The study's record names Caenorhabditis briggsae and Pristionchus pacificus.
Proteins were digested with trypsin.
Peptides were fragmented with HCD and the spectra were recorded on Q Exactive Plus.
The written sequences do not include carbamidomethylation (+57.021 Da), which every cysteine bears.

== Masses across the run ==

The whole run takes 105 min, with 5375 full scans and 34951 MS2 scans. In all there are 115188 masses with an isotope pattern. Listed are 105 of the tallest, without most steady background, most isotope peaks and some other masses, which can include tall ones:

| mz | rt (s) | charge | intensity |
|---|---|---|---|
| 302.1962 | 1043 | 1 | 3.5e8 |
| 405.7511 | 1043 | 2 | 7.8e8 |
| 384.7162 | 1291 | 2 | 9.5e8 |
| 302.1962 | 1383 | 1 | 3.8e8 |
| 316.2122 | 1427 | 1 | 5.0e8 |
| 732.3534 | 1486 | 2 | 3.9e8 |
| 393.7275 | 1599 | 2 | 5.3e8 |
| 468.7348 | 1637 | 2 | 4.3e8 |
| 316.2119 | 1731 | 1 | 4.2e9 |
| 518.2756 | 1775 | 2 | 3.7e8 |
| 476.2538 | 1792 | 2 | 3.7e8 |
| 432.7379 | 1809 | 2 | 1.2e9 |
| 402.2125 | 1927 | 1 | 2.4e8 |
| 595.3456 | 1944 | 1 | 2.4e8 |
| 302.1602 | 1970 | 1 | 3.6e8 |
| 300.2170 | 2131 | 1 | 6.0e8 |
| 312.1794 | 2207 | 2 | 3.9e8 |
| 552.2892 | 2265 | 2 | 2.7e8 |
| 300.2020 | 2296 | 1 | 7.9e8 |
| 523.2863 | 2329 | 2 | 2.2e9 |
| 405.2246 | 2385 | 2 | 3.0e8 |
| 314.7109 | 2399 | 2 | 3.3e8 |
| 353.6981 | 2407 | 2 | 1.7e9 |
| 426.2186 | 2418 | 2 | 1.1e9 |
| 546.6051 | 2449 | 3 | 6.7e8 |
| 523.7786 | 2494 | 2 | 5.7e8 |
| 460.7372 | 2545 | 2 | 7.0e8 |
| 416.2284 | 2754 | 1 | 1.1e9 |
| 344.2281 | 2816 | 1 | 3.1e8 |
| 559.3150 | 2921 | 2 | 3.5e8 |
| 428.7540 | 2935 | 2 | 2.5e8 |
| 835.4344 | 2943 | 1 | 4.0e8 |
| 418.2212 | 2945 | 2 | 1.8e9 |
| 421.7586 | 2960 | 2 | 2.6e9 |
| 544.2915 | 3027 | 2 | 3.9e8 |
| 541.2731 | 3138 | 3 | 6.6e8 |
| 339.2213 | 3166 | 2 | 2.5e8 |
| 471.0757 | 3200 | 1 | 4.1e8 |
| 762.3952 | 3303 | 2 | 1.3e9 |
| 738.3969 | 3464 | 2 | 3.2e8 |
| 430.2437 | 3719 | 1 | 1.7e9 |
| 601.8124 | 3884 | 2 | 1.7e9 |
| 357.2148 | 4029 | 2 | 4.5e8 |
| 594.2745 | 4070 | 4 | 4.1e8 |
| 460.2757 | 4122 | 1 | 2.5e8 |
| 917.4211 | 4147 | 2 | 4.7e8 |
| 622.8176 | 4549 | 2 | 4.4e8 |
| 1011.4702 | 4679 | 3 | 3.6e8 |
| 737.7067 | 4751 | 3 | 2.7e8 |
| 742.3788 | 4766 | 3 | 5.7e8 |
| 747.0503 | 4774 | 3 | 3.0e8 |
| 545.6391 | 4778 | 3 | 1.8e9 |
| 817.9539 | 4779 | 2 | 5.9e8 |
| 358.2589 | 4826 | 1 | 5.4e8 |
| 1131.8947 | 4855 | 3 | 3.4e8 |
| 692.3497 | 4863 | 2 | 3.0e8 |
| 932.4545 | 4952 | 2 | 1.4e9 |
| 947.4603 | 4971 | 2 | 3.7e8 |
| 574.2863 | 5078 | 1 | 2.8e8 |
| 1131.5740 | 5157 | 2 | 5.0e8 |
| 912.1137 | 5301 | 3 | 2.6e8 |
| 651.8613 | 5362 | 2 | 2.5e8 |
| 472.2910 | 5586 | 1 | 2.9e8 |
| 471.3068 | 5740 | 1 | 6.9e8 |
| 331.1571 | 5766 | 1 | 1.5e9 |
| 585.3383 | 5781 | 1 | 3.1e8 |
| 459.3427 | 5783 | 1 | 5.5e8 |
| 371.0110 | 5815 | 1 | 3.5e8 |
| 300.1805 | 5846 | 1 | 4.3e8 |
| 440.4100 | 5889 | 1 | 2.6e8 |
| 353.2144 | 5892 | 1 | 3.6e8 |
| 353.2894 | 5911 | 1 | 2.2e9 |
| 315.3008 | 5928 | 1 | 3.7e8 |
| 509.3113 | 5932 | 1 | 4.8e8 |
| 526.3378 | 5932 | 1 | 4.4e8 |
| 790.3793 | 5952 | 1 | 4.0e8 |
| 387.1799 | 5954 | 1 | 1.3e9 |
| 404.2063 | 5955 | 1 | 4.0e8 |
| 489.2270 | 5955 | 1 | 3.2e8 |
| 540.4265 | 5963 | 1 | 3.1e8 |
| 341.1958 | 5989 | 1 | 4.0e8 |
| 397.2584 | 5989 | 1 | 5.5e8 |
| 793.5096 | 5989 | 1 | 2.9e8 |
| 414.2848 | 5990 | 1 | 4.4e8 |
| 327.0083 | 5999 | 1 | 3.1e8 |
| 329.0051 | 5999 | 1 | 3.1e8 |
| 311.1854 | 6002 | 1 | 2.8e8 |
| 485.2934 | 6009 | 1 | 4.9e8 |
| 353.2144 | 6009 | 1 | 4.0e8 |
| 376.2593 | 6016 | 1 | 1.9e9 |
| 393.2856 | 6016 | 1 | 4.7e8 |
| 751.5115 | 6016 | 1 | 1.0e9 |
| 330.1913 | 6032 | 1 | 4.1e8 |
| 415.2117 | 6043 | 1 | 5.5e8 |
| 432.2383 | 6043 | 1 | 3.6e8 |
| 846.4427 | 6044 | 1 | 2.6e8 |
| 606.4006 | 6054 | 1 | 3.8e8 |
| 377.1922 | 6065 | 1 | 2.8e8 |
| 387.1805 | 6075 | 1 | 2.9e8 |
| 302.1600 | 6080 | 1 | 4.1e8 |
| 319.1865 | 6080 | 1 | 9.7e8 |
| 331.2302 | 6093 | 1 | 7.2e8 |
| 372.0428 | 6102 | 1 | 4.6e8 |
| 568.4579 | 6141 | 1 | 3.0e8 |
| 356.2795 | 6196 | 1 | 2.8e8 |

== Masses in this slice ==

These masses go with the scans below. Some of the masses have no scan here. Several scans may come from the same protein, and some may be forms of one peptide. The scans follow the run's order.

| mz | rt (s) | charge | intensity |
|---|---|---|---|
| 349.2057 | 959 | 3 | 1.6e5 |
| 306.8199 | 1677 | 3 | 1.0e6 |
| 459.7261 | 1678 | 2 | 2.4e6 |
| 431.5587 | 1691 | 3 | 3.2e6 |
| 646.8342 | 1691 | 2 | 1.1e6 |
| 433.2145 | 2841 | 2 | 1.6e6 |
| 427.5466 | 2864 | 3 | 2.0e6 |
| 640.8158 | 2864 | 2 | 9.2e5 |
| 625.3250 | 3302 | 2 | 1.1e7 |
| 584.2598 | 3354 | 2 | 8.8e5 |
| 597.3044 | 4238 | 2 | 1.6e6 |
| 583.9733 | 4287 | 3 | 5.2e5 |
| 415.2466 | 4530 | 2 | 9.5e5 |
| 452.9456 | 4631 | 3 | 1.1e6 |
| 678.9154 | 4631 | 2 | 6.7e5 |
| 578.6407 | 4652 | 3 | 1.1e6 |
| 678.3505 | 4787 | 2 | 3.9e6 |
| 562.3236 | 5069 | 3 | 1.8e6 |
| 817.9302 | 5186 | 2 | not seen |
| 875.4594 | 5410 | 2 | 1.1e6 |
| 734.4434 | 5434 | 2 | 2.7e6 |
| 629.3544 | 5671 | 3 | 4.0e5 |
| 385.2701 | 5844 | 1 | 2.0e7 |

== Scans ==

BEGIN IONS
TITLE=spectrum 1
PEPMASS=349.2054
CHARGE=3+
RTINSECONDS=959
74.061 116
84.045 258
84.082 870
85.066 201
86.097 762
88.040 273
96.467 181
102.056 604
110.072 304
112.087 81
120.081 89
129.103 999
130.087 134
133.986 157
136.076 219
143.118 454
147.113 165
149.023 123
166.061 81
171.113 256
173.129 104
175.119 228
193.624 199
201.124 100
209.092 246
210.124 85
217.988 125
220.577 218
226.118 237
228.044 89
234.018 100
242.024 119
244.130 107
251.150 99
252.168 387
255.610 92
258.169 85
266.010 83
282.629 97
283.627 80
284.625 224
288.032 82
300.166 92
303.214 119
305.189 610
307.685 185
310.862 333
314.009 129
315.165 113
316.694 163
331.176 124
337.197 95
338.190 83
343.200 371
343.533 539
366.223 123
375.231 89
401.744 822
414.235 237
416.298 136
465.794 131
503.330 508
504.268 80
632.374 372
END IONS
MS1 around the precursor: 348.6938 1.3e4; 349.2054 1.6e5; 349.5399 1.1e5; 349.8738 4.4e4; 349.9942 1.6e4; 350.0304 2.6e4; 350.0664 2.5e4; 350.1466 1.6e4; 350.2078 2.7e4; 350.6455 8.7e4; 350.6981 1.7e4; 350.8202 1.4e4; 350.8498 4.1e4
Fragment assignments: 147.113 is y(1) +K, 74.061 is y(1)^2, 303.214 is y(2) +R, 416.298 is y(3) +L, 503.330 is y(4) +S, 252.168 is y(4)^2, 632.374 is y(5) +E, 316.694 is y(5)^2, 366.223 is y(6)^2 +V, 401.744 is y(7)^2 +A, 465.794 is y(8)^2 +K, 310.862 is y(8)^3, 244.130 is b(2) +DK, 315.165 is b(3) +A, 414.235 is b(4) +V, 129.103 is y(1)-H2O, 130.087 is y(1)-NH3, 307.685 is y(5)-H2O^2, 226.118 is b(2)-H2O, 88.040 is a(1), 343.200 is p-H2O^3, 343.533 is p-NH3^3, 143.118 is int(AV-CO), 171.113 is int(AV), 173.129 is int(SL-CO), 201.124 is int(SL), 84.045 is imm E-H2O, 84.082 is imm K-NH3, 86.097 is imm L/I, 102.056 is imm E, 112.087 is imm R-NH3
Shortlist:
  DKAVESLRK	0.99
From: Protein phosphatase PP2A regulatory subunit A (WBGene00107004, A0A2A6B4H6, Pristionchus pacificus)

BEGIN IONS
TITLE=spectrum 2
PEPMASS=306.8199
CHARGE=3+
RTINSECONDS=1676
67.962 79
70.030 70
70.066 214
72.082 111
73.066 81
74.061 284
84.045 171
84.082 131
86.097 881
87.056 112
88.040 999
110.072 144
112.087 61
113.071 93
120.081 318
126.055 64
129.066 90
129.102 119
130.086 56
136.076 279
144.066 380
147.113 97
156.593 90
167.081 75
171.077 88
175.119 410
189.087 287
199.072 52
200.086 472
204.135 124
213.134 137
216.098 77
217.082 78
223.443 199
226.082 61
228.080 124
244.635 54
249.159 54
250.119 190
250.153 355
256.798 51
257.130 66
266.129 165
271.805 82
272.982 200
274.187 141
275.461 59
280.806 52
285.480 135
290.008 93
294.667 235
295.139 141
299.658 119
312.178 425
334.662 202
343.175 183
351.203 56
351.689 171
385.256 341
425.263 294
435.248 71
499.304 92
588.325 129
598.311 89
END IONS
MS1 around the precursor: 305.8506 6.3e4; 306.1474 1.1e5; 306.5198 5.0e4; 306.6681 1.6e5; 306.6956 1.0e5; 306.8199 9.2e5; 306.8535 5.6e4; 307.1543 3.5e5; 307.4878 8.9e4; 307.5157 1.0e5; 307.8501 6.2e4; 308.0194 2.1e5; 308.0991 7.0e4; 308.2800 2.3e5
Fragment assignments: 175.119 is y(1) +R, 312.178 is y(2) +H, 156.593 is y(2)^2, 425.263 is y(3) +L, 213.134 is y(3)^2, 588.325 is y(4) +Y, 294.667 is y(4)^2, 351.689 is y(5)^2 +N, 217.082 is b(2) +DT, 343.175 is y(5)-NH3^2, 199.072 is b(2)-H2O, 88.040 is a(1), 189.087 is a(2), 216.098 is int(TN), 74.061 is imm T, 86.097 is imm L/I, 87.056 is imm N, 110.072 is imm H, 112.087 is imm R-NH3, 136.076 is imm Y
Shortlist:
  DTNYLHR	0.98
From: Protein phosphatase PP2A regulatory subunit A (WBGene00107004, A0A2A6B4H6, Pristionchus pacificus)

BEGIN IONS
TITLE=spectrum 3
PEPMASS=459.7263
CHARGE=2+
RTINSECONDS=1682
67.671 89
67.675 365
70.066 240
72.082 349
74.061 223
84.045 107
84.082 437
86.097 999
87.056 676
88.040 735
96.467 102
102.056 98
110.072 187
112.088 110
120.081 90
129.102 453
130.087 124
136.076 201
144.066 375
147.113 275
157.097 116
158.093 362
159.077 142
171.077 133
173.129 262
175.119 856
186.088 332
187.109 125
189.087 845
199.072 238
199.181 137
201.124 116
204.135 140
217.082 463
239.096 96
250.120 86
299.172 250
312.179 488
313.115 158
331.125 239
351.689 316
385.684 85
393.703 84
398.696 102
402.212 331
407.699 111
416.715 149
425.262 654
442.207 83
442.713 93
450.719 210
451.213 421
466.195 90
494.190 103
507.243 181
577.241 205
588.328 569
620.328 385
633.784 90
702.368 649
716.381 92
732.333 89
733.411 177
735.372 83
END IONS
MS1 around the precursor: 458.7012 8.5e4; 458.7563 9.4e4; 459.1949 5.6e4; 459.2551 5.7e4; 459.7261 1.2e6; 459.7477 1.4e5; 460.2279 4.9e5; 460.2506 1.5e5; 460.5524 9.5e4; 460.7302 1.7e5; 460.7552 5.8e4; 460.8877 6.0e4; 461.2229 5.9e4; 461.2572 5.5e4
The same neutral mass as scan 2, in a different charge state and at about the same time. Recurring here: that scan's b(2), y(1), y(2), y(3), y(4) and y(5)^2.
Fragment assignments: 175.119 is y(1) +R, 312.179 is y(2) +H, 425.262 is y(3) +L, 588.328 is y(4) +Y, 702.368 is y(5) +N, 351.689 is y(5)^2, 402.212 is y(6)^2 +T, 217.082 is b(2) +DT, 331.125 is b(3) +N, 494.190 is b(4) +Y, 158.093 is y(1)-NH3, 393.703 is y(6)-NH3^2, 199.072 is b(2)-H2O, 313.115 is b(3)-H2O, 88.040 is a(1), 189.087 is a(2), 466.195 is a(4), 450.719 is p-H2O^2, 451.213 is p-NH3^2, 74.061 is imm T, 86.097 is imm L/I, 87.056 is imm N, 110.072 is imm H, 112.088 is imm R-NH3, 136.076 is imm Y
Shortlist:
  DTNYLHR	0.99
From: Protein phosphatase PP2A regulatory subunit A (WBGene00107004, A0A2A6B4H6, Pristionchus pacificus)
Likely interfering peptide: NAIITSDGK, charge 2, m/z 459.75; its peaks: 147.113 is y(1), 186.088 is b(2), 204.135 is y(2), 299.172 is b(3), 507.243 is y(5), 620.328 is y(6), 733.411 is y(7)

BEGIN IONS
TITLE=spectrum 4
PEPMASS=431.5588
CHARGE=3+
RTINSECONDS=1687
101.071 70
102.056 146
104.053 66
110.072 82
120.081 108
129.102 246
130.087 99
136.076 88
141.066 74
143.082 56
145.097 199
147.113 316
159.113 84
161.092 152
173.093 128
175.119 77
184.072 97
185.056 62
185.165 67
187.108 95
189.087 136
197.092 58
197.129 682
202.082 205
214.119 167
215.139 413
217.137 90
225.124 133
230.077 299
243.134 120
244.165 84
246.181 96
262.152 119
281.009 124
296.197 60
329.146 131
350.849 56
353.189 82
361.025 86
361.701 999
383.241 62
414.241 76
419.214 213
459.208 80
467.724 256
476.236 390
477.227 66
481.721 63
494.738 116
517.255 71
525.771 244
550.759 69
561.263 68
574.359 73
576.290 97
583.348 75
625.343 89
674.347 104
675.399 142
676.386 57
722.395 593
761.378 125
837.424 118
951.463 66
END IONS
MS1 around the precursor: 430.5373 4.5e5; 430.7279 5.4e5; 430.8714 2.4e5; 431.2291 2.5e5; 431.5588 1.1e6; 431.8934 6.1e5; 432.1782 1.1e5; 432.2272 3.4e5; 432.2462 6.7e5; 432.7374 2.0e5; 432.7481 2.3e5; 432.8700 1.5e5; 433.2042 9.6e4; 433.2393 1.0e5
Fragment assignments: 147.113 is y(1) +K, 246.181 is y(2) +V, 383.241 is y(3) +H, 625.343 is y(5) +NQ, 722.395 is y(6) +P, 361.701 is y(6)^2, 837.424 is y(7) +D, 419.214 is y(7)^2, 951.463 is y(8) +N, 476.236 is y(8)^2, 525.771 is y(9)^2 +V, 350.849 is y(9)^3, 243.134 is b(2) +EL, 129.102 is y(1)-H2O, 130.087 is y(1)-NH3, 353.189 is y(6)-NH3^2, 467.724 is y(8)-NH3^2, 517.255 is y(9)-NH3^2, 225.124 is b(2)-H2O, 102.056 is a(1), 215.139 is a(2), 202.082 is int(ND-CO), 214.119 is int(VN), 230.077 is int(ND), 329.146 is int(VND), 576.290 is int(PNQHV), 101.071 is imm Q, 110.072 is imm H
Shortlist:
  ELVNDPNQHVK	0.99
From: Protein phosphatase PP2A regulatory subunit A (WBGene00107004, A0A2A6B4H6, Pristionchus pacificus)

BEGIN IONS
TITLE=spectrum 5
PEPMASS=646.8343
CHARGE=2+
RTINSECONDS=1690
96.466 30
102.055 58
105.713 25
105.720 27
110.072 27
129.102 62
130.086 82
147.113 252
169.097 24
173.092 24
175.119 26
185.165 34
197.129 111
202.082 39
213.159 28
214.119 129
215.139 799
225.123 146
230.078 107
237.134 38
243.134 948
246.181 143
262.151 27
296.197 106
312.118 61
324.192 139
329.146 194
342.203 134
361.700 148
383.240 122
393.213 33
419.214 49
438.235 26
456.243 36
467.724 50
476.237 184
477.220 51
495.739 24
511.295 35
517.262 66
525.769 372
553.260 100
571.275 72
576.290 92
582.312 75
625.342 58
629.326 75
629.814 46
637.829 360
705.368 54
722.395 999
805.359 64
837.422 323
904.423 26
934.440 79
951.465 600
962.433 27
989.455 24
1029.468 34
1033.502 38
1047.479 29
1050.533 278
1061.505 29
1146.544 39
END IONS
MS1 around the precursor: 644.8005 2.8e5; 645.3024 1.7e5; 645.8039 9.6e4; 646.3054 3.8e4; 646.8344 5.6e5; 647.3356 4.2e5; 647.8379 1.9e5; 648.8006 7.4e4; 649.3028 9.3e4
Same neutral mass as scan 4, at another charge and at about the same time. Recurring here: scan 4's y(5), y(6), y(6)^2, y(7), y(7)^2, y(8), y(8)^2 and y(9)^2.
Fragment assignments: 147.113 is y(1) +K, 246.181 is y(2) +V, 383.240 is y(3) +H, 511.295 is y(4) +Q, 625.342 is y(5) +N, 722.395 is y(6) +P, 361.700 is y(6)^2, 837.422 is y(7) +D, 419.214 is y(7)^2, 951.465 is y(8) +N, 476.237 is y(8)^2, 1050.533 is y(9) +V, 525.769 is y(9)^2, 582.312 is y(10)^2 +L, 243.134 is b(2) +EL, 342.203 is b(3) +V, 456.243 is b(4) +N, 571.275 is b(5) +D, 1047.479 is b(9), 1146.544 is b(10) +V, 129.102 is y(1)-H2O, 130.086 is y(1)-NH3, 705.368 is y(6)-NH3, 934.440 is y(8)-NH3, 467.724 is y(8)-NH3^2, 1033.502 is y(9)-NH3, 517.262 is y(9)-NH3^2, 225.123 is b(2)-H2O, 324.192 is b(3)-H2O, 438.235 is b(4)-H2O, 553.260 is b(5)-H2O, 1029.468 is b(9)-H2O, 102.055 is a(1), 215.139 is a(2), 637.829 is p-H2O^2, 185.165 is int(LV-CO), 202.082 is int(ND-CO), 213.159 is int(LV), 214.119 is int(VN), 230.078 is int(ND), 237.134 is int(HV), 329.146 is int(VND), 477.220 is int(PNQH), 576.290 is int(PNQHV), 110.072 is imm H
Shortlist:
  ELVNDPNQHVK	0.99
From: Protein phosphatase PP2A regulatory subunit A (WBGene00107004, A0A2A6B4H6, Pristionchus pacificus)

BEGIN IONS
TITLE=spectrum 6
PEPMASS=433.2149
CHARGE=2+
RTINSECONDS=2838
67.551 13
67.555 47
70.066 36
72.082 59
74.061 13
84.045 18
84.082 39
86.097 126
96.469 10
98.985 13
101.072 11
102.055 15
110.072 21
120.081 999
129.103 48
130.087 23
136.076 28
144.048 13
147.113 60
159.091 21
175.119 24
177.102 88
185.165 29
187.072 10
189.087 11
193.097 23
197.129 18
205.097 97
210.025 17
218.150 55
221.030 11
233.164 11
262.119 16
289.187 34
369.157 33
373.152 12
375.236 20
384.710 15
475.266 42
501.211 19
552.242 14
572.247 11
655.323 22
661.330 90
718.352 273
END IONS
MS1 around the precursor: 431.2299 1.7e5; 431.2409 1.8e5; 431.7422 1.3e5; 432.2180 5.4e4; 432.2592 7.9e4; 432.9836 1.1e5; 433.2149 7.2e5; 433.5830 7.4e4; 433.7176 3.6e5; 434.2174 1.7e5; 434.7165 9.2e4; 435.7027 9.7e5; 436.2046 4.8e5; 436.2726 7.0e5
Fragment assignments: 147.113 is y(1) +K, 218.150 is y(2) +A, 289.187 is y(3) +A, 475.266 is y(4) +W, 661.330 is y(6) +GE, 718.352 is y(7) +G, 205.097 is b(2) +FG, 262.119 is b(3) +G, 129.103 is y(1)-H2O, 130.087 is y(1)-NH3, 373.152 is b(4)-H2O, 177.102 is a(2), 187.072 is int(GE), 84.045 is imm E-H2O, 84.082 is imm K-NH3, 102.055 is imm E, 120.081 is imm F, 159.091 is imm W
Shortlist:
  FGGEWAAK	0.99
From: Protein phosphatase PP2A regulatory subunit A (WBGene00107004, A0A2A6B4H6, Pristionchus pacificus)

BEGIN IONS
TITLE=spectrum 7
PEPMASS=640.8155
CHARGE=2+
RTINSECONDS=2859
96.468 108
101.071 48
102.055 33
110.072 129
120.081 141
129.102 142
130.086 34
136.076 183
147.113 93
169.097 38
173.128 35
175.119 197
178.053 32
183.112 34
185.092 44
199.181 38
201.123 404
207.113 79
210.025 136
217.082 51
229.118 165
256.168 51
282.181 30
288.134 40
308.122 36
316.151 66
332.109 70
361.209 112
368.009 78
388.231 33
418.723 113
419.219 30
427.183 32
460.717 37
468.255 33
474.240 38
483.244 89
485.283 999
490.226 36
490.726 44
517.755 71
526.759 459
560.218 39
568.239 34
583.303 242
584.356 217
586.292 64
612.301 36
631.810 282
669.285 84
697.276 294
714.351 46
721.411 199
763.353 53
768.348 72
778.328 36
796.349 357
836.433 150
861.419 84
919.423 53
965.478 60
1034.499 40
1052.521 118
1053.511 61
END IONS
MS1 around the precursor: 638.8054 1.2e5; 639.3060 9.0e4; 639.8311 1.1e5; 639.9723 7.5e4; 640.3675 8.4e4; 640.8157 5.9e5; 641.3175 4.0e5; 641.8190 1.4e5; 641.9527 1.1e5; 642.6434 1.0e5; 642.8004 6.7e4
Fragment assignments: 175.119 is y(1) +R, 388.231 is y(3) +NV, 485.283 is y(4) +P, 584.356 is y(5) +V, 721.411 is y(6) +H, 361.209 is y(6)^2, 836.433 is y(7) +D, 418.723 is y(7)^2, 965.478 is y(8) +E, 483.244 is y(8)^2, 1052.521 is y(9) +S, 526.759 is y(9)^2, 583.303 is y(10)^2 +L, 229.118 is b(2) +DL, 316.151 is b(3) +S, 560.218 is b(5) +ED, 697.276 is b(6) +H, 796.349 is b(7) +V, 468.255 is y(4)-NH3, 474.240 is y(8)-H2O^2, 1034.499 is y(9)-H2O, 517.755 is y(9)-H2O^2, 427.183 is b(4)-H2O, 778.328 is b(7)-H2O, 201.123 is a(2), 669.285 is a(6), 768.348 is a(7), 631.810 is p-H2O^2, 217.082 is int(SE), 332.109 is int(SED), 102.055 is imm E, 110.072 is imm H
Shortlist:
  DLSEDHVPNVR	0.99
From: Protein phosphatase PP2A regulatory subunit A (WBGene00107004, A0A2A6B4H6, Pristionchus pacificus)

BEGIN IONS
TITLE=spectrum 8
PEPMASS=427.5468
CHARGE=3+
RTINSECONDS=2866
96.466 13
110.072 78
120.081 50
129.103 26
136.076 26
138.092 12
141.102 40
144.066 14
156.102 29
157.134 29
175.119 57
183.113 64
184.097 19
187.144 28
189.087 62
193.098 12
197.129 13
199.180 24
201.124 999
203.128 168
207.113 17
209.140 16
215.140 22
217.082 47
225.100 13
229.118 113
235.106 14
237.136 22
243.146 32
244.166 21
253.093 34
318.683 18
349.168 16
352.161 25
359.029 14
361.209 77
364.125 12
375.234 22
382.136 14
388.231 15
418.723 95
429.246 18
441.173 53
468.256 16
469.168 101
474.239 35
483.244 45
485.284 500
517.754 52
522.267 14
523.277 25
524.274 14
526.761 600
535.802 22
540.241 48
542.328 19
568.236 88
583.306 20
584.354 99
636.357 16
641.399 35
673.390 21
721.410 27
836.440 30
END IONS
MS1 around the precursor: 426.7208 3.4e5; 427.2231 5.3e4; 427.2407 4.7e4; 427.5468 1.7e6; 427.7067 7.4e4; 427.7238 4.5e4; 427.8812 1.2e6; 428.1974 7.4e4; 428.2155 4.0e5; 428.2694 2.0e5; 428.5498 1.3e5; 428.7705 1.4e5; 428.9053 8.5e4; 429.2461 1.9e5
Same neutral mass as scan 7, in a different charge state and at about the same time. Recurring here: that scan's y(5), y(6), y(6)^2, y(7), y(7)^2, y(8)^2, y(9)^2 and y(10)^2.
Fragment assignments: 175.119 is y(1) +R, 388.231 is y(3) +NV, 485.284 is y(4) +P, 243.146 is y(4)^2, 584.354 is y(5) +V, 721.410 is y(6) +H, 361.209 is y(6)^2, 836.440 is y(7) +D, 418.723 is y(7)^2, 483.244 is y(8)^2 +E, 526.761 is y(9)^2 +S, 583.306 is y(10)^2 +L, 229.118 is b(2) +DL, 468.256 is y(4)-NH3, 474.239 is y(8)-H2O^2, 517.754 is y(9)-H2O^2, 201.124 is a(2), 189.087 is int(SE-CO), 197.129 is int(VP), 209.140 is int(HV-CO), 217.082 is int(SE), 225.100 is int(DH-CO), 237.136 is int(HV), 253.093 is int(DH), 352.161 is int(DHV), 364.125 is int(EDH-H2O), 382.136 is int(EDH), 469.168 is int(SEDH), 110.072 is imm H
Shortlist:
  DLSEDHVPNVR	0.99
From: Protein phosphatase PP2A regulatory subunit A (WBGene00107004, A0A2A6B4H6, Pristionchus pacificus)

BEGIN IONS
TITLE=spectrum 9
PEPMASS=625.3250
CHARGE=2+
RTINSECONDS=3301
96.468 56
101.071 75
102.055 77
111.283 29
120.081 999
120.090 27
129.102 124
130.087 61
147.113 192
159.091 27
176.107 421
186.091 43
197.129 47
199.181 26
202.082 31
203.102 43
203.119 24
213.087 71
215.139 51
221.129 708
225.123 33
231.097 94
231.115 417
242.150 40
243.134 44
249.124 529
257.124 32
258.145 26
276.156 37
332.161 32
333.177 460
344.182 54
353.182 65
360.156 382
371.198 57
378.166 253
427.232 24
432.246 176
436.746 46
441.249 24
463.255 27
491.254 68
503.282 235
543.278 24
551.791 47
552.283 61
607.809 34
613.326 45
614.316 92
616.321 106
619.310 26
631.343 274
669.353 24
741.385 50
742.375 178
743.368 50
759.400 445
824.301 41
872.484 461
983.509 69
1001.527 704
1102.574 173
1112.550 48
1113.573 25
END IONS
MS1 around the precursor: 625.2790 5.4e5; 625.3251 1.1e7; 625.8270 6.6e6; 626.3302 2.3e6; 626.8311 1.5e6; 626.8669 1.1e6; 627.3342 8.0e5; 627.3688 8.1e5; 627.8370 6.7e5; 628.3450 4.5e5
Fragment assignments: 147.113 is y(1) +K, 276.156 is y(2) +E, 333.177 is y(3) +G, 432.246 is y(4) +V, 503.282 is y(5) +A, 631.343 is y(6) +Q, 759.400 is y(7) +Q, 872.484 is y(8) +L, 436.746 is y(8)^2, 1001.527 is y(9) +E, 1102.574 is y(10) +T, 551.791 is y(10)^2, 249.124 is b(2) +FT, 378.166 is b(3) +E, 491.254 is b(4) +L, 619.310 is b(5) +Q, 129.102 is y(1)-H2O, 130.087 is y(1)-NH3, 258.145 is y(2)-H2O, 613.326 is y(6)-H2O, 614.316 is y(6)-NH3, 741.385 is y(7)-H2O, 742.375 is y(7)-NH3, 371.198 is y(7)-H2O^2, 983.509 is y(9)-H2O, 543.278 is y(10)-NH3^2, 231.115 is b(2)-H2O, 360.156 is b(3)-H2O, 221.129 is a(2), 463.255 is a(4), 616.321 is p-H2O^2, 203.102 is int(TE-CO), 213.087 is int(TE-H2O), 215.139 is int(EL-CO), 225.123 is int(EL-H2O), 231.097 is int(TE), 242.150 is int(LQ), 243.134 is int(EL), 257.124 is int(QQ), 344.182 is int(TEL), 427.232 is int(QQAV), 441.249 is int(LQQA), 101.071 is imm Q, 102.055 is imm E, 120.081 is imm F
Shortlist:
  FTELQQAVGEK	0.99
From: Protein phosphatase PP2A regulatory subunit A (WBGene00107004, A0A2A6B4H6, Pristionchus pacificus)

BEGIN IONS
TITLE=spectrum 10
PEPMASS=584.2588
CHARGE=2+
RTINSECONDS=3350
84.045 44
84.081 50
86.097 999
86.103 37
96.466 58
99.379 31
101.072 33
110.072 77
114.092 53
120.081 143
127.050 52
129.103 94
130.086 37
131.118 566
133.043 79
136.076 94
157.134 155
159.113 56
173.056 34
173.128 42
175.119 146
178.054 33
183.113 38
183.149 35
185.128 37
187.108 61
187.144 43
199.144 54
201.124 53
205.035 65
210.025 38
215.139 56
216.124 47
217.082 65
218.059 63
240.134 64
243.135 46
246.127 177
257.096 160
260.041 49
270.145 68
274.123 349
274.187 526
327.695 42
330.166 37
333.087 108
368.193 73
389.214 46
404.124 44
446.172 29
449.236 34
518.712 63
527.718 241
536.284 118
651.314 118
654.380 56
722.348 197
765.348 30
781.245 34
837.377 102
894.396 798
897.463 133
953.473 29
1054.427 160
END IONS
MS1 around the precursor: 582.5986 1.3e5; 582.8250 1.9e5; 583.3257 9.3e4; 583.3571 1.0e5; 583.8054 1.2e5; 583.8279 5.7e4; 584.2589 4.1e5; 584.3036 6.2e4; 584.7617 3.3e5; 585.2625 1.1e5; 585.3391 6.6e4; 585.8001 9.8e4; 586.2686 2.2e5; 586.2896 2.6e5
Fragment assignments: 175.119 is y(1) +R, 274.187 is y(2) +V, 389.214 is y(3) +D, 536.284 is y(4) +F, 651.314 is y(5) +D, 722.348 is y(6) +A, 837.377 is y(7) +D, 894.396 is y(8) +G, 1054.427 is y(9) +C, 527.718 is y(9)^2, 274.123 is b(2) +LC, 446.172 is b(4) +GD, 518.712 is y(9)-H2O^2, 246.127 is a(2), 173.056 is int(GD), 218.059 is int(CG), 333.087 is int(CGD), 404.124 is int(CGDA), 86.097 is imm L/I, 120.081 is imm F, 133.043 is imm C(cam)
Shortlist:
  LCGDADFDVR	0.99
From: Protein phosphatase PP2A regulatory subunit A (WBGene00107004, A0A2A6B4H6, Pristionchus pacificus)

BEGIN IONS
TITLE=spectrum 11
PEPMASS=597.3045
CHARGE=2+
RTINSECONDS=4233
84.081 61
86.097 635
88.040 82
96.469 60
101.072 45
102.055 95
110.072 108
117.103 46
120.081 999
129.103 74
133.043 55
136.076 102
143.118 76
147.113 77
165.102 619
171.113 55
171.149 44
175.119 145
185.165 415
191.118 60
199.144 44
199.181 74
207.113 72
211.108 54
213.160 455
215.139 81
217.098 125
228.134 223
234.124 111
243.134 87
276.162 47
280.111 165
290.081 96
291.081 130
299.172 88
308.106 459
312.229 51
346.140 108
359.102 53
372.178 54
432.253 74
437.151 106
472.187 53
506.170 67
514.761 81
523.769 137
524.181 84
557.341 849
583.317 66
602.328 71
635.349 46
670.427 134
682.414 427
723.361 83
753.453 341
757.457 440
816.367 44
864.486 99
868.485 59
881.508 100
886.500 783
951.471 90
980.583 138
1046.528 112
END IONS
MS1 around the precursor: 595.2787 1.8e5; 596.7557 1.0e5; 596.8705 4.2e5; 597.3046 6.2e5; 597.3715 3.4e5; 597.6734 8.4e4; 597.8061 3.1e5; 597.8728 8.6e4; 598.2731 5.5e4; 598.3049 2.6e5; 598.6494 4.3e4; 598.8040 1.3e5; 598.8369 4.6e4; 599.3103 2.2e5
Fragment assignments: 175.119 is y(1) +R, 557.341 is y(5), 670.427 is y(6) +L, 757.457 is y(7) +S, 886.500 is y(8) +E, 1046.528 is y(9) +C, 523.769 is y(9)^2, 308.106 is b(2) +FC, 437.151 is b(3) +E, 524.181 is b(4) +S, 868.485 is y(8)-H2O, 514.761 is y(9)-H2O^2, 506.170 is b(4)-H2O, 280.111 is a(2), 290.081 is int(CE), 86.097 is imm L/I, 102.055 is imm E, 120.081 is imm F, 133.043 is imm C(cam)
Shortlist:
  FCESLPLATR	0.99
From: Protein phosphatase PP2A regulatory subunit A (WBGene00107004, A0A2A6B4H6, Pristionchus pacificus)
Likely interfering peptide: LVVQAPPVIEK, charge 2, m/z 596.87; its peaks: 147.113 is y(1), 213.160 is b(2), 312.229 is b(3), 682.414 is y(6), 753.453 is y(7), 881.508 is y(8), 980.583 is y(9)

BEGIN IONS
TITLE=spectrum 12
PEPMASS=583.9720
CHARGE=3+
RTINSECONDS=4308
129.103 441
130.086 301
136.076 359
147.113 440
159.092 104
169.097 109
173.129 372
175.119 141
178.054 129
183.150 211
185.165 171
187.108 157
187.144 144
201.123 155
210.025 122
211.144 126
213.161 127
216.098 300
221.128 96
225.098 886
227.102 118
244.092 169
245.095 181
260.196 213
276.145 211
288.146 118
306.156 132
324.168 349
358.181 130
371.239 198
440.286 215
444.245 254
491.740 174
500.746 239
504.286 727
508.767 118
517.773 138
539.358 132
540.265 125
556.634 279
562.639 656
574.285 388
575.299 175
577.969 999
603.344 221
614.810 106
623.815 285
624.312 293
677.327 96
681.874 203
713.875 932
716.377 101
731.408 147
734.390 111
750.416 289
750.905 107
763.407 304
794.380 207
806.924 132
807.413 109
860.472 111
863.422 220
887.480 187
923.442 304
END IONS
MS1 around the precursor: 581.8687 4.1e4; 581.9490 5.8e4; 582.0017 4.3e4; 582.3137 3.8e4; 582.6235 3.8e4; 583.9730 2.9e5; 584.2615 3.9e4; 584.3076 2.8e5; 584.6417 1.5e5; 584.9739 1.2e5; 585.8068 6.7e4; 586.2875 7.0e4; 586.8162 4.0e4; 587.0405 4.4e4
Fragment assignments: 147.113 is y(1) +K, 260.196 is y(2) +L, 504.286 is y(4) +PM[Oxidation], 750.416 is y(6) +FV, 887.480 is y(7) +H, 444.245 is y(7)^2, 508.767 is y(8)^2 +E, 713.875 is y(12)^2, 763.407 is y(13)^2 +V, 806.924 is y(14)^2 +S, 225.098 is b(2) +HS, 324.168 is b(3) +V, 734.390 is b(7), 863.422 is b(8) +E, 500.746 is b(9)^2 +H, 574.285 is b(10)^2 +F, 623.815 is b(11)^2 +V, 129.103 is y(1)-H2O, 130.086 is y(1)-NH3, 440.286 is y(4)-CH4SO, 539.358 is y(5)-CH4SO, 681.874 is y(12)-CH4SO^2, 731.408 is y(13)-CH4SO^2, 306.156 is b(3)-H2O, 716.377 is b(7)-H2O, 491.740 is b(9)-H2O^2, 614.810 is b(11)-H2O^2, 562.639 is p-CH4SO^3, 577.969 is p-H2O^3, 169.097 is int(PA), 187.108 is int(SV), 245.095 is int(PM[Oxidation]), 358.181 is int(PM[Oxidation]L), 540.265 is int(PALEE), 677.327 is int(PALEEH), 624.312 is b(11)^2 13C
Shortlist:
  HSVPALEEHFVPM[Oxidation]LK	0.99
From: Protein phosphatase PP2A regulatory subunit A (WBGene00107004, A0A2A6B4H6, Pristionchus pacificus)

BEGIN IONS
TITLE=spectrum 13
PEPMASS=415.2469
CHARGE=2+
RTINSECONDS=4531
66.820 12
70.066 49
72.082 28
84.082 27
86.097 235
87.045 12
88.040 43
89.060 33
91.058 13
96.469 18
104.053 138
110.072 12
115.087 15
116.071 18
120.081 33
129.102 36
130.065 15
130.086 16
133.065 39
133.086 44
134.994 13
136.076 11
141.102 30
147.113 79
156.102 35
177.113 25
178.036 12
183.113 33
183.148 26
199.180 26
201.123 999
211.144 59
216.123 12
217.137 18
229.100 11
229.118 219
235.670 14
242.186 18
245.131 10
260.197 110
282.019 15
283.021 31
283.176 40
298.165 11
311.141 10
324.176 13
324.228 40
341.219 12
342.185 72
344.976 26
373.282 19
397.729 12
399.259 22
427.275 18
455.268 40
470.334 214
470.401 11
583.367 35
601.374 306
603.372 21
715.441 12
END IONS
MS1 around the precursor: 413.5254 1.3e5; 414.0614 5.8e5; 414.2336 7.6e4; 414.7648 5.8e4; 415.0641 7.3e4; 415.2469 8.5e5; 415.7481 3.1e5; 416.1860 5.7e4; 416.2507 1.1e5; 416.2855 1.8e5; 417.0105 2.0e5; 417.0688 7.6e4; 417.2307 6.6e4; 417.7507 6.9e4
Fragment assignments: 147.113 is y(1) +K, 260.197 is y(2) +I, 373.282 is y(3) +I, 470.334 is y(4) +P, 235.670 is y(4)^2, 601.374 is y(5) +M, 229.118 is b(2) +DI, 129.102 is y(1)-H2O, 130.086 is y(1)-NH3, 242.186 is y(2)-H2O, 88.040 is a(1), 201.123 is a(2), 183.148 is int(PI-CO), 211.144 is int(PI), 217.137 is int(IM-CO), 229.100 is int(MP), 245.131 is int(IM), 324.228 is int(PII), 342.185 is int(IMP), 455.268 is int(IMPI), 70.066 is imm P, 84.082 is imm K-NH3, 86.097 is imm L/I, 104.053 is imm M
Shortlist:
  DIMPIIK	0.80
From: Protein phosphatase PP2A regulatory subunit A (WBGene00107004, A0A2A6B4H6, Pristionchus pacificus), if the peptide is right

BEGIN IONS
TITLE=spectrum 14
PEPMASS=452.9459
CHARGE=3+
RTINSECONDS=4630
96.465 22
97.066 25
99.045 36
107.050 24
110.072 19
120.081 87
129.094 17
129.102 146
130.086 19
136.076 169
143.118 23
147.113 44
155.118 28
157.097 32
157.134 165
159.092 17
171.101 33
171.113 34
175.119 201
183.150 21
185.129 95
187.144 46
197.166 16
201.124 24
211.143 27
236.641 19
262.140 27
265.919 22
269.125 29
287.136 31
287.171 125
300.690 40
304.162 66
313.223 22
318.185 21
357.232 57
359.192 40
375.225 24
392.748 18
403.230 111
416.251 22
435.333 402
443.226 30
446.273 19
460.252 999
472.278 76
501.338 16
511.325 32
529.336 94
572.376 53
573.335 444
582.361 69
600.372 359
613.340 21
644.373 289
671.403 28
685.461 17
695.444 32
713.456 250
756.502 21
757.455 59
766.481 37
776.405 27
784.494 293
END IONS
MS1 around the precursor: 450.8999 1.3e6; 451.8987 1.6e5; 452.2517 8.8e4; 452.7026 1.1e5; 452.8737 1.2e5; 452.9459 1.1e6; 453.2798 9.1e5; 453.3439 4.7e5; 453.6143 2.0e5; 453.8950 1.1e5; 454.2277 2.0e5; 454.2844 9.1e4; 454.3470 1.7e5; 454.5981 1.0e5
Fragment assignments: 175.119 is y(1) +R, 304.162 is y(2) +E, 403.230 is y(3) +V, 460.252 is y(4) +G, 573.335 is y(5) +L, 287.171 is y(5)^2, 644.373 is y(6) +A, 757.455 is y(7) +L, 416.251 is b(4), 529.336 is b(5) +I, 600.372 is b(6) +A, 300.690 is b(6)^2, 713.456 is b(7) +L, 357.232 is b(7)^2, 784.494 is b(8) +A, 392.748 is b(8)^2, 287.136 is y(2)-NH3, 443.226 is y(4)-NH3, 511.325 is b(5)-H2O, 582.361 is b(6)-H2O, 695.444 is b(7)-H2O, 766.481 is b(8)-H2O, 501.338 is a(5), 572.376 is a(6), 685.461 is a(7), 756.502 is a(8), 129.102 is int(GV-CO), 143.118 is int(LG-CO), 157.097 is int(GV), 157.134 is int(IA-CO), 171.113 is int(LG), 185.129 is int(IA), 201.124 is int(LS), 359.192 is int(SSIA)
Shortlist:
  KLSSIALALGVER	0.99
From: Protein phosphatase PP2A regulatory subunit A (WBGene00107004, A0A2A6B4H6, Pristionchus pacificus)

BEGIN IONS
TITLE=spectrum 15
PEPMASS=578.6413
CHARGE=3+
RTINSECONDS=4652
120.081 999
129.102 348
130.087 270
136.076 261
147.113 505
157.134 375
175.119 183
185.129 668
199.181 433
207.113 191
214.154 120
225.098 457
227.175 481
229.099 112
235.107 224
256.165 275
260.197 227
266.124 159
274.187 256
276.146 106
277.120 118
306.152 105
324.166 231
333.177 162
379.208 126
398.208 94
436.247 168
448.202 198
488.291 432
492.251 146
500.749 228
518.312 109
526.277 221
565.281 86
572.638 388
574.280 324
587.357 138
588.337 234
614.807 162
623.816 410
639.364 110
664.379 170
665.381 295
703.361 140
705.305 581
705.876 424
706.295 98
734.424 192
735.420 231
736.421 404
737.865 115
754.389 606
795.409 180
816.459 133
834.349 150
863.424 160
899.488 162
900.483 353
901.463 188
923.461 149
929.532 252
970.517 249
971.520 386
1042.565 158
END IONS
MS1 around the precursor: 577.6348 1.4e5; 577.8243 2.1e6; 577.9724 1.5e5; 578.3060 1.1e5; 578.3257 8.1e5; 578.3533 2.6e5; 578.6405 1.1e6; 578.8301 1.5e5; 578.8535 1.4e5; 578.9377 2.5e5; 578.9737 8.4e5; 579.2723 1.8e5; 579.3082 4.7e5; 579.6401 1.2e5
Relative to scan 12, this peptide measures about 15.99 Da lighter. Recurring here: that scan's b(2), b(3), b(8), b(9)^2, b(10)^2, b(11)^2, y(1) and y(2). Moved by the same mass, divided by the ion's charge: that scan's y(4) to 488.291, y(6) to 734.424, y(7)^2 to 436.247, y(12)^2 to 705.876.
Fragment assignments: 147.113 is y(1) +K, 260.197 is y(2) +L, 488.291 is y(4) +PM, 587.357 is y(5) +V, 734.424 is y(6) +F, 436.247 is y(7)^2 +H, 705.876 is y(12)^2, 225.098 is b(2) +HS, 324.166 is b(3) +V, 492.251 is b(5) +PA, 863.424 is b(8) +LEE, 500.749 is b(9)^2 +H, 574.280 is b(10)^2 +F, 623.816 is b(11)^2 +V, 737.865 is b(13)^2 +PM, 129.102 is y(1)-H2O, 130.087 is y(1)-NH3, 614.807 is b(11)-H2O^2, 572.638 is p-H2O^3, 120.081 is imm F
Shortlist:
  HSVPALEEHFVPMLK	0.99
From: Protein phosphatase PP2A regulatory subunit A (WBGene00107004, A0A2A6B4H6, Pristionchus pacificus)

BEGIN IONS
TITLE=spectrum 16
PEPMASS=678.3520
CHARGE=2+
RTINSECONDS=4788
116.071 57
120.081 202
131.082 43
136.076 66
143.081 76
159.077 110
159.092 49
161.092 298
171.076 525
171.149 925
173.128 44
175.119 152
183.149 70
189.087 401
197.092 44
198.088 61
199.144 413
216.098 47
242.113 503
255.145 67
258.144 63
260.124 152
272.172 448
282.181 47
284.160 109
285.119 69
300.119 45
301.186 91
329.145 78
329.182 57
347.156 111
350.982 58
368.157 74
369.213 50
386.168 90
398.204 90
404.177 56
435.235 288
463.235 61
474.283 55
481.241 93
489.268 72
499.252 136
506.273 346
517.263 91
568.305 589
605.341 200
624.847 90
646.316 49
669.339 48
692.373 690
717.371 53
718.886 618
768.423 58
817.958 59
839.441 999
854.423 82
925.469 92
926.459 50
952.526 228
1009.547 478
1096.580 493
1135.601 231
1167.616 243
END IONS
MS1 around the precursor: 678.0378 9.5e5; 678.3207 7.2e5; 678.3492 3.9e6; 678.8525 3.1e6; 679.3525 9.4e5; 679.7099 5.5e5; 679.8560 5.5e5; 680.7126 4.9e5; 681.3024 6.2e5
Fragment assignments: 175.119 is y(1) +R, 272.172 is y(2) +P, 435.235 is y(3) +Y, 506.273 is y(4) +A, 605.341 is y(5) +V, 692.373 is y(6) +S, 839.441 is y(7) +F, 952.526 is y(8) +L, 1009.547 is y(9) +G, 1096.580 is y(10) +S, 1167.616 is y(11) +A, 189.087 is b(2) +TS, 260.124 is b(3) +A, 347.156 is b(4) +S, 404.177 is b(5) +G, 517.263 is b(6) +L, 255.145 is y(2)-NH3, 171.076 is b(2)-H2O, 242.113 is b(3)-H2O, 329.145 is b(4)-H2O, 386.168 is b(5)-H2O, 499.252 is b(6)-H2O, 646.316 is b(7)-H2O, 161.092 is a(2), 489.268 is a(6), 131.082 is int(SA-CO), 159.077 is int(SA), 198.088 is int(ASG-H2O), 216.098 is int(ASG), 258.144 is int(SGL), 329.182 is int(ASGL), 120.081 is imm F, 136.076 is imm Y
Shortlist:
  TSASGLFSVAYPR	0.99
From: Protein phosphatase PP2A regulatory subunit A (WBGene00107004, A0A2A6B4H6, Pristionchus pacificus)

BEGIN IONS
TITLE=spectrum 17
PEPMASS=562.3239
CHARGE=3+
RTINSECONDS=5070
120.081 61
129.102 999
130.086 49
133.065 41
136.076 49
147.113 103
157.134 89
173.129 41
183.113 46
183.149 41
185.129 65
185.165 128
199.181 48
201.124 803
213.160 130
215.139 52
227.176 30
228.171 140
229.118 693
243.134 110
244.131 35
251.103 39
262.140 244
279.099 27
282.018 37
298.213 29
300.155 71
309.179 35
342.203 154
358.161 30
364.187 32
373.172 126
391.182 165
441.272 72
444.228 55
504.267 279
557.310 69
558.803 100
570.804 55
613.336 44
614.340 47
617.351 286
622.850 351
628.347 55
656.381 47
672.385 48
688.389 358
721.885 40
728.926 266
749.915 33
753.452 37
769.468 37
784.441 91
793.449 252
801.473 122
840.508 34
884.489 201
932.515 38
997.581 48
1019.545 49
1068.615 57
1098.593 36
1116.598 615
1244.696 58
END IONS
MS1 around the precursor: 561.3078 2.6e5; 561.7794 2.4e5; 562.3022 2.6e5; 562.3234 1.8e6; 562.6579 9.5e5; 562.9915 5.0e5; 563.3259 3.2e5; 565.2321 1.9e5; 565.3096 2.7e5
Fragment assignments: 147.113 is y(1) +K, 262.140 is y(2) +D, 391.182 is y(3) +E, 504.267 is y(4) +I, 617.351 is y(5) +L, 309.179 is y(5)^2, 688.389 is y(6) +A, 801.473 is y(7) +L, 932.515 is y(8) +M, 1019.545 is y(9) +S, 1116.598 is y(10) +P, 558.803 is y(10)^2, 1244.696 is y(11) +K, 622.850 is y(11)^2, 672.385 is y(12)^2 +V, 728.926 is y(13)^2 +L, 793.449 is y(14)^2 +E, 229.118 is b(2) +VE, 342.203 is b(3) +L, 441.272 is b(4) +V, 753.452 is b(7) +KPS, 884.489 is b(8) +M, 997.581 is b(9) +L, 1068.615 is b(10) +A, 129.102 is y(1)-H2O, 130.086 is y(1)-NH3, 244.131 is y(2)-H2O, 373.172 is y(3)-H2O, 784.441 is y(7)-NH3, 1098.593 is y(10)-H2O, 614.340 is y(11)-NH3^2, 201.124 is a(2), 157.134 is int(LA-CO), 185.129 is int(LA), 185.165 is int(LV-CO), 199.181 is int(LI-CO), 213.160 is int(LV), 215.139 is int(EL-CO), 227.176 is int(LI), 228.171 is int(VK), 243.134 is int(EL), 298.213 is int(LAL), 358.161 is int(IED), 444.228 is int(KPSM), 613.336 is int(PSMLAL)
Shortlist:
  VELVKPSMLALIEDK	0.99
From: Protein phosphatase PP2A regulatory subunit A (WBGene00107004, A0A2A6B4H6, Pristionchus pacificus)

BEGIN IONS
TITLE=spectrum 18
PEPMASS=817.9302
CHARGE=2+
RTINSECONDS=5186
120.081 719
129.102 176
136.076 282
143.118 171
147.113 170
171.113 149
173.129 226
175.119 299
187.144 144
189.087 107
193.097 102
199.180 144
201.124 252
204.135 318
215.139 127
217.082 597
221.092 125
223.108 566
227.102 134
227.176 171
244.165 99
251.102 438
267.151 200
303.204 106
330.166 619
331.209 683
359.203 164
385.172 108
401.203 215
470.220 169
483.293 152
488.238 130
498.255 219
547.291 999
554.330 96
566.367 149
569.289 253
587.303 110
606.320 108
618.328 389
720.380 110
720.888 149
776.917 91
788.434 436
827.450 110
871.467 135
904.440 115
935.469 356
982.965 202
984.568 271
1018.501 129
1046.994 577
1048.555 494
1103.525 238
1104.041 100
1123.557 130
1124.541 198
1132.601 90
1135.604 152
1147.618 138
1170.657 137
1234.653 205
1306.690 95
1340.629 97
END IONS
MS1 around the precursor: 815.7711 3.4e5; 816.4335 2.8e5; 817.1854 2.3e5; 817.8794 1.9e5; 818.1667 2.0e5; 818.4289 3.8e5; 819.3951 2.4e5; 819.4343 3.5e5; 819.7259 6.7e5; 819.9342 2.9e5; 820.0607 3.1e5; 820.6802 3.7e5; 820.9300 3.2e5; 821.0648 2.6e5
Fragment assignments: 147.113 is y(1) +K, 204.135 is y(2) +G, 303.204 is y(3) +V, 547.291 is y(5) +PM[Oxidation], 618.328 is y(6) +A, 788.434 is y(8) +GL, 935.469 is y(9) +M[Oxidation], 1048.555 is y(10) +I, 1147.618 is y(11) +V, 1234.653 is y(12) +S, 217.082 is b(2) +SE, 330.166 is b(3) +L, 401.203 is b(4) +A, 488.238 is b(5) +S, 587.303 is b(6) +V, 904.440 is b(9) +IM[Oxidation]G, 129.102 is y(1)-H2O, 483.293 is y(5)-CH4SO, 554.330 is y(6)-CH4SO, 871.467 is y(9)-CH4SO, 1170.657 is y(12)-CH4SO, 470.220 is b(5)-H2O, 569.289 is b(6)-H2O, 189.087 is a(2)
Shortlist:
  SELASVIM[Oxidation]GLAPM[Oxidation]VGK	0.99
From: Protein phosphatase PP2A regulatory subunit A (WBGene00107004, A0A2A6B4H6, Pristionchus pacificus)

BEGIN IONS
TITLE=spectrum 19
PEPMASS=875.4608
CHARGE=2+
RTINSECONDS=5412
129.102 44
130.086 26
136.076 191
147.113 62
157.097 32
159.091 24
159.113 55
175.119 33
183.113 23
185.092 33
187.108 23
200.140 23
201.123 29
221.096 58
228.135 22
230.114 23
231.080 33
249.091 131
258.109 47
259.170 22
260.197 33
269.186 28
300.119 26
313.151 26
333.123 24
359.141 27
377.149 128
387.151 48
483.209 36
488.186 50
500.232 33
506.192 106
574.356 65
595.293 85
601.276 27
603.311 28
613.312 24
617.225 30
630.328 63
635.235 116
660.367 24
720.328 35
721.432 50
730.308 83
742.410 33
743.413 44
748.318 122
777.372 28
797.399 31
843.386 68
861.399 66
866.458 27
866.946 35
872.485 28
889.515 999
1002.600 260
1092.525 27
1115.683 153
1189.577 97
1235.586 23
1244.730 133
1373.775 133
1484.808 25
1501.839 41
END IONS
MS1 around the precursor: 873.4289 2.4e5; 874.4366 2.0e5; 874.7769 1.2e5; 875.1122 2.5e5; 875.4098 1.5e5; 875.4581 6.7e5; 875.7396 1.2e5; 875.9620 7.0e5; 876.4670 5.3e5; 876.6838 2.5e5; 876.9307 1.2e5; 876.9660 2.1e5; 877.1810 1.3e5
Fragment assignments: 147.113 is y(1) +K, 260.197 is y(2) +L, 574.356 is y(5) +SNL, 721.432 is y(6) +F, 889.515 is y(8) +PA, 1002.600 is y(9) +L, 1115.683 is y(10) +L, 1244.730 is y(11) +E, 1373.775 is y(12) +E, 1501.839 is y(13) +Q, 249.091 is b(2) +M[Oxidation]T, 377.149 is b(3) +Q, 506.192 is b(4) +E, 635.235 is b(5) +E, 748.318 is b(6) +L, 861.399 is b(7) +L, 129.102 is y(1)-H2O, 130.086 is y(1)-NH3, 872.485 is y(8)-NH3, 1484.808 is y(13)-NH3, 742.410 is y(13)-H2O^2, 185.092 is b(2)-CH4SO, 231.080 is b(2)-H2O, 313.151 is b(3)-CH4SO, 359.141 is b(3)-H2O, 488.186 is b(4)-H2O, 617.225 is b(5)-H2O, 730.308 is b(6)-H2O, 797.399 is b(7)-CH4SO, 843.386 is b(7)-H2O, 221.096 is a(2), 720.328 is a(6), 866.458 is p-H2O^2, 866.946 is p-NH3^2, 200.140 is int(NL-CO), 228.135 is int(NL), 230.114 is int(TQ), 258.109 is int(QE), 387.151 is int(QEE), 500.232 is int(QEEL), 630.328 is int(PAFSNL)
Shortlist:
  M[Oxidation]TQEELLPAFSNLLK	0.99
From: Protein phosphatase PP2A regulatory subunit A (WBGene00107004, A0A2A6B4H6, Pristionchus pacificus)

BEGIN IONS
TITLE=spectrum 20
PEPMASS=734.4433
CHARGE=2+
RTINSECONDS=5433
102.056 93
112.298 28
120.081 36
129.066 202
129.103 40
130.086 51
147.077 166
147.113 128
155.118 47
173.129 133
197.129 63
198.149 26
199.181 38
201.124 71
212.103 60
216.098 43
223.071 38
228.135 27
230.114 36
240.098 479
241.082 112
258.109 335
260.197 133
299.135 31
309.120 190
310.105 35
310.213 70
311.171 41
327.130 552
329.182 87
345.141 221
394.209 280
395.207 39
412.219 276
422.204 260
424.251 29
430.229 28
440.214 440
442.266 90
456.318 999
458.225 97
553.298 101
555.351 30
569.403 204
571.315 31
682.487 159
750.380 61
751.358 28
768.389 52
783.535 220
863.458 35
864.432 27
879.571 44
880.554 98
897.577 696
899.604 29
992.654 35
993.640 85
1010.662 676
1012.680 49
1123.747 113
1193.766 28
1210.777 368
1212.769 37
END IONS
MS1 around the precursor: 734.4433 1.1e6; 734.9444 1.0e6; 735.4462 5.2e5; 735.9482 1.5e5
Fragment assignments: 147.113 is y(1) +K, 260.197 is y(2) +I, 456.318 is y(4) +PV, 569.403 is y(5) +L, 682.487 is y(6) +L, 783.535 is y(7) +T, 897.577 is y(8) +N, 1010.662 is y(9) +I, 1123.747 is y(10) +I, 1210.777 is y(11) +S, 258.109 is b(2) +EQ, 345.141 is b(3) +S, 458.225 is b(4) +I, 571.315 is b(5) +I, 129.103 is y(1)-H2O, 130.086 is y(1)-NH3, 879.571 is y(8)-H2O, 880.554 is y(8)-NH3, 992.654 is y(9)-H2O, 993.640 is y(9)-NH3, 240.098 is b(2)-H2O, 241.082 is b(2)-NH3, 327.130 is b(3)-H2O, 440.214 is b(4)-H2O, 553.298 is b(5)-H2O, 768.389 is b(7)-H2O, 102.056 is a(1), 230.114 is a(2), 430.229 is a(4), 173.129 is int(SI-CO), 197.129 is int(PV), 201.124 is int(SI), 216.098 is int(QS), 228.135 is int(IN), 310.213 is int(LPV), 311.171 is int(QSI-H2O), 329.182 is int(QSI), 442.266 is int(QSII)
Shortlist:
  EQSIINTLLPVIK	0.99
From: Protein phosphatase PP2A regulatory subunit A (WBGene00107004, A0A2A6B4H6, Pristionchus pacificus)

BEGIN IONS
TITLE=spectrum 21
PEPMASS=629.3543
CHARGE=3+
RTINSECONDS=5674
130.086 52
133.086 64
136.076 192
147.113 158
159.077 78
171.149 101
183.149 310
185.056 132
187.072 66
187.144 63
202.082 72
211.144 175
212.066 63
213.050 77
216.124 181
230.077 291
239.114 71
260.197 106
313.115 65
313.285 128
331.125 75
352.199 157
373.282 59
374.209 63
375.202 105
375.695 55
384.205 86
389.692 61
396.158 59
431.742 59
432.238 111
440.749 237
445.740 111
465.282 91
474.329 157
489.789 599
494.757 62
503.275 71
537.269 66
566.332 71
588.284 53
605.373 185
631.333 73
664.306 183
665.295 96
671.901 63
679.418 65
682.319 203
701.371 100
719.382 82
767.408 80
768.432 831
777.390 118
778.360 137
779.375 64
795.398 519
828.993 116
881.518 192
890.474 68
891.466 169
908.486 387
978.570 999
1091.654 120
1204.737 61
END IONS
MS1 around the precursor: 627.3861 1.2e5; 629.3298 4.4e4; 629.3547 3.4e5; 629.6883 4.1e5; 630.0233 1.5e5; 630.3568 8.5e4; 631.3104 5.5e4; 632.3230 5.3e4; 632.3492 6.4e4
Fragment assignments: 147.113 is y(1) +K, 260.197 is y(2) +L, 373.282 is y(3) +L, 187.144 is y(3)^2, 474.329 is y(4) +T, 605.373 is y(5) +M, 768.432 is y(6) +Y, 881.518 is y(7) +I, 978.570 is y(8) +P, 489.789 is y(8)^2, 1091.654 is y(9) +L, 1204.737 is y(10) +L, 828.993 is y(14)^2, 230.077 is b(2) +DN, 331.125 is b(3) +T, 682.319 is b(6) +ITH, 795.398 is b(7) +L, 908.486 is b(8) +L, 503.275 is b(9)^2 +P, 130.086 is y(1)-NH3, 212.066 is b(2)-H2O, 213.050 is b(2)-NH3, 313.115 is b(3)-H2O, 664.306 is b(6)-H2O, 665.295 is b(6)-NH3, 777.390 is b(7)-H2O, 389.692 is b(7)-NH3^2, 890.474 is b(8)-H2O, 891.466 is b(8)-NH3, 445.740 is b(8)-H2O^2, 494.757 is b(9)-NH3^2, 202.082 is a(2), 767.408 is a(7), 183.149 is int(LP-CO), 211.144 is int(LP), 239.114 is int(TH), 352.199 is int(ITH), 374.209 is int(PIY), 396.158 is int(YMT), 465.282 is int(ITHL), 719.382 is int(PIYMTL), 136.076 is imm Y
Shortlist:
  DNTITHLLPIYMTLLK	0.99
From: Protein phosphatase PP2A regulatory subunit A (WBGene00107004, A0A2A6B4H6, Pristionchus pacificus)

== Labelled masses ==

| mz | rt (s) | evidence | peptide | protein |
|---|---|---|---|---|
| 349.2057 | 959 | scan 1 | DKAVESLRK | Protein phosphatase PP2A regulatory subunit A (A0A2A6B4H6) |
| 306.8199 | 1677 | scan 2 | DTNYLHR | Protein phosphatase PP2A regulatory subunit A (A0A2A6B4H6) |
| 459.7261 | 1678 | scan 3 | DTNYLHR | Protein phosphatase PP2A regulatory subunit A (A0A2A6B4H6) |
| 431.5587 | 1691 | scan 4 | ELVNDPNQHVK | Protein phosphatase PP2A regulatory subunit A (A0A2A6B4H6) |
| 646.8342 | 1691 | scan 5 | ELVNDPNQHVK | Protein phosphatase PP2A regulatory subunit A (A0A2A6B4H6) |
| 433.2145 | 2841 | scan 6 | FGGEWAAK | Protein phosphatase PP2A regulatory subunit A (A0A2A6B4H6) |
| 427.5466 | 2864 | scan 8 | DLSEDHVPNVR | Protein phosphatase PP2A regulatory subunit A (A0A2A6B4H6) |
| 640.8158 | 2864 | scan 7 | DLSEDHVPNVR | Protein phosphatase PP2A regulatory subunit A (A0A2A6B4H6) |
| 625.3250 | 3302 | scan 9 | FTELQQAVGEK | Protein phosphatase PP2A regulatory subunit A (A0A2A6B4H6) |
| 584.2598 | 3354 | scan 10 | LCGDADFDVR | Protein phosphatase PP2A regulatory subunit A (A0A2A6B4H6) |
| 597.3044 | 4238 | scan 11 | FCESLPLATR | Protein phosphatase PP2A regulatory subunit A (A0A2A6B4H6) |
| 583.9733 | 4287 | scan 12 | HSVPALEEHFVPM[Oxidation]LK | Protein phosphatase PP2A regulatory subunit A (A0A2A6B4H6) |
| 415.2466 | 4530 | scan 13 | DIMPIIK (uncertain) | Protein phosphatase PP2A regulatory subunit A (A0A2A6B4H6), if the peptide is right |
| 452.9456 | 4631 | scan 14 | KLSSIALALGVER | Protein phosphatase PP2A regulatory subunit A (A0A2A6B4H6) |
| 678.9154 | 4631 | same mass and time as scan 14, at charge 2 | KLSSIALALGVER | Protein phosphatase PP2A regulatory subunit A (A0A2A6B4H6) |
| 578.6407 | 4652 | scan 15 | HSVPALEEHFVPMLK | Protein phosphatase PP2A regulatory subunit A (A0A2A6B4H6) |
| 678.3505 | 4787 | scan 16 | TSASGLFSVAYPR | Protein phosphatase PP2A regulatory subunit A (A0A2A6B4H6) |
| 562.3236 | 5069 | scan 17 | VELVKPSMLALIEDK | Protein phosphatase PP2A regulatory subunit A (A0A2A6B4H6) |
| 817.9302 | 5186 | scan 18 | SELASVIM[Oxidation]GLAPM[Oxidation]VGK | Protein phosphatase PP2A regulatory subunit A (A0A2A6B4H6) |
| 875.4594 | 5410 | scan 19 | M[Oxidation]TQEELLPAFSNLLK | Protein phosphatase PP2A regulatory subunit A (A0A2A6B4H6) |
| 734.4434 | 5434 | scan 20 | EQSIINTLLPVIK | Protein phosphatase PP2A regulatory subunit A (A0A2A6B4H6) |
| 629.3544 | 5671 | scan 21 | DNTITHLLPIYMTLLK | Protein phosphatase PP2A regulatory subunit A (A0A2A6B4H6) |
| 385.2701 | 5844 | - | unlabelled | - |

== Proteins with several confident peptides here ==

- Scans 1, 2, 3, 4, 5, 6, 7, 8, 9, 10, 11, 12, 14, 15, 16, 17, 18, 19, 20 and 21: 16 peptides of Protein phosphatase PP2A regulatory subunit A (WBGene00107004, A0A2A6B4H6, Pristionchus pacificus). These scans cover residues 38-50, 110-118, 123-137, 149-161, 245-259, 271-296, 313-378, 477-484, 496-502, 531-541 and 571-580 of its 592 residues. Scan 13 may belong here too.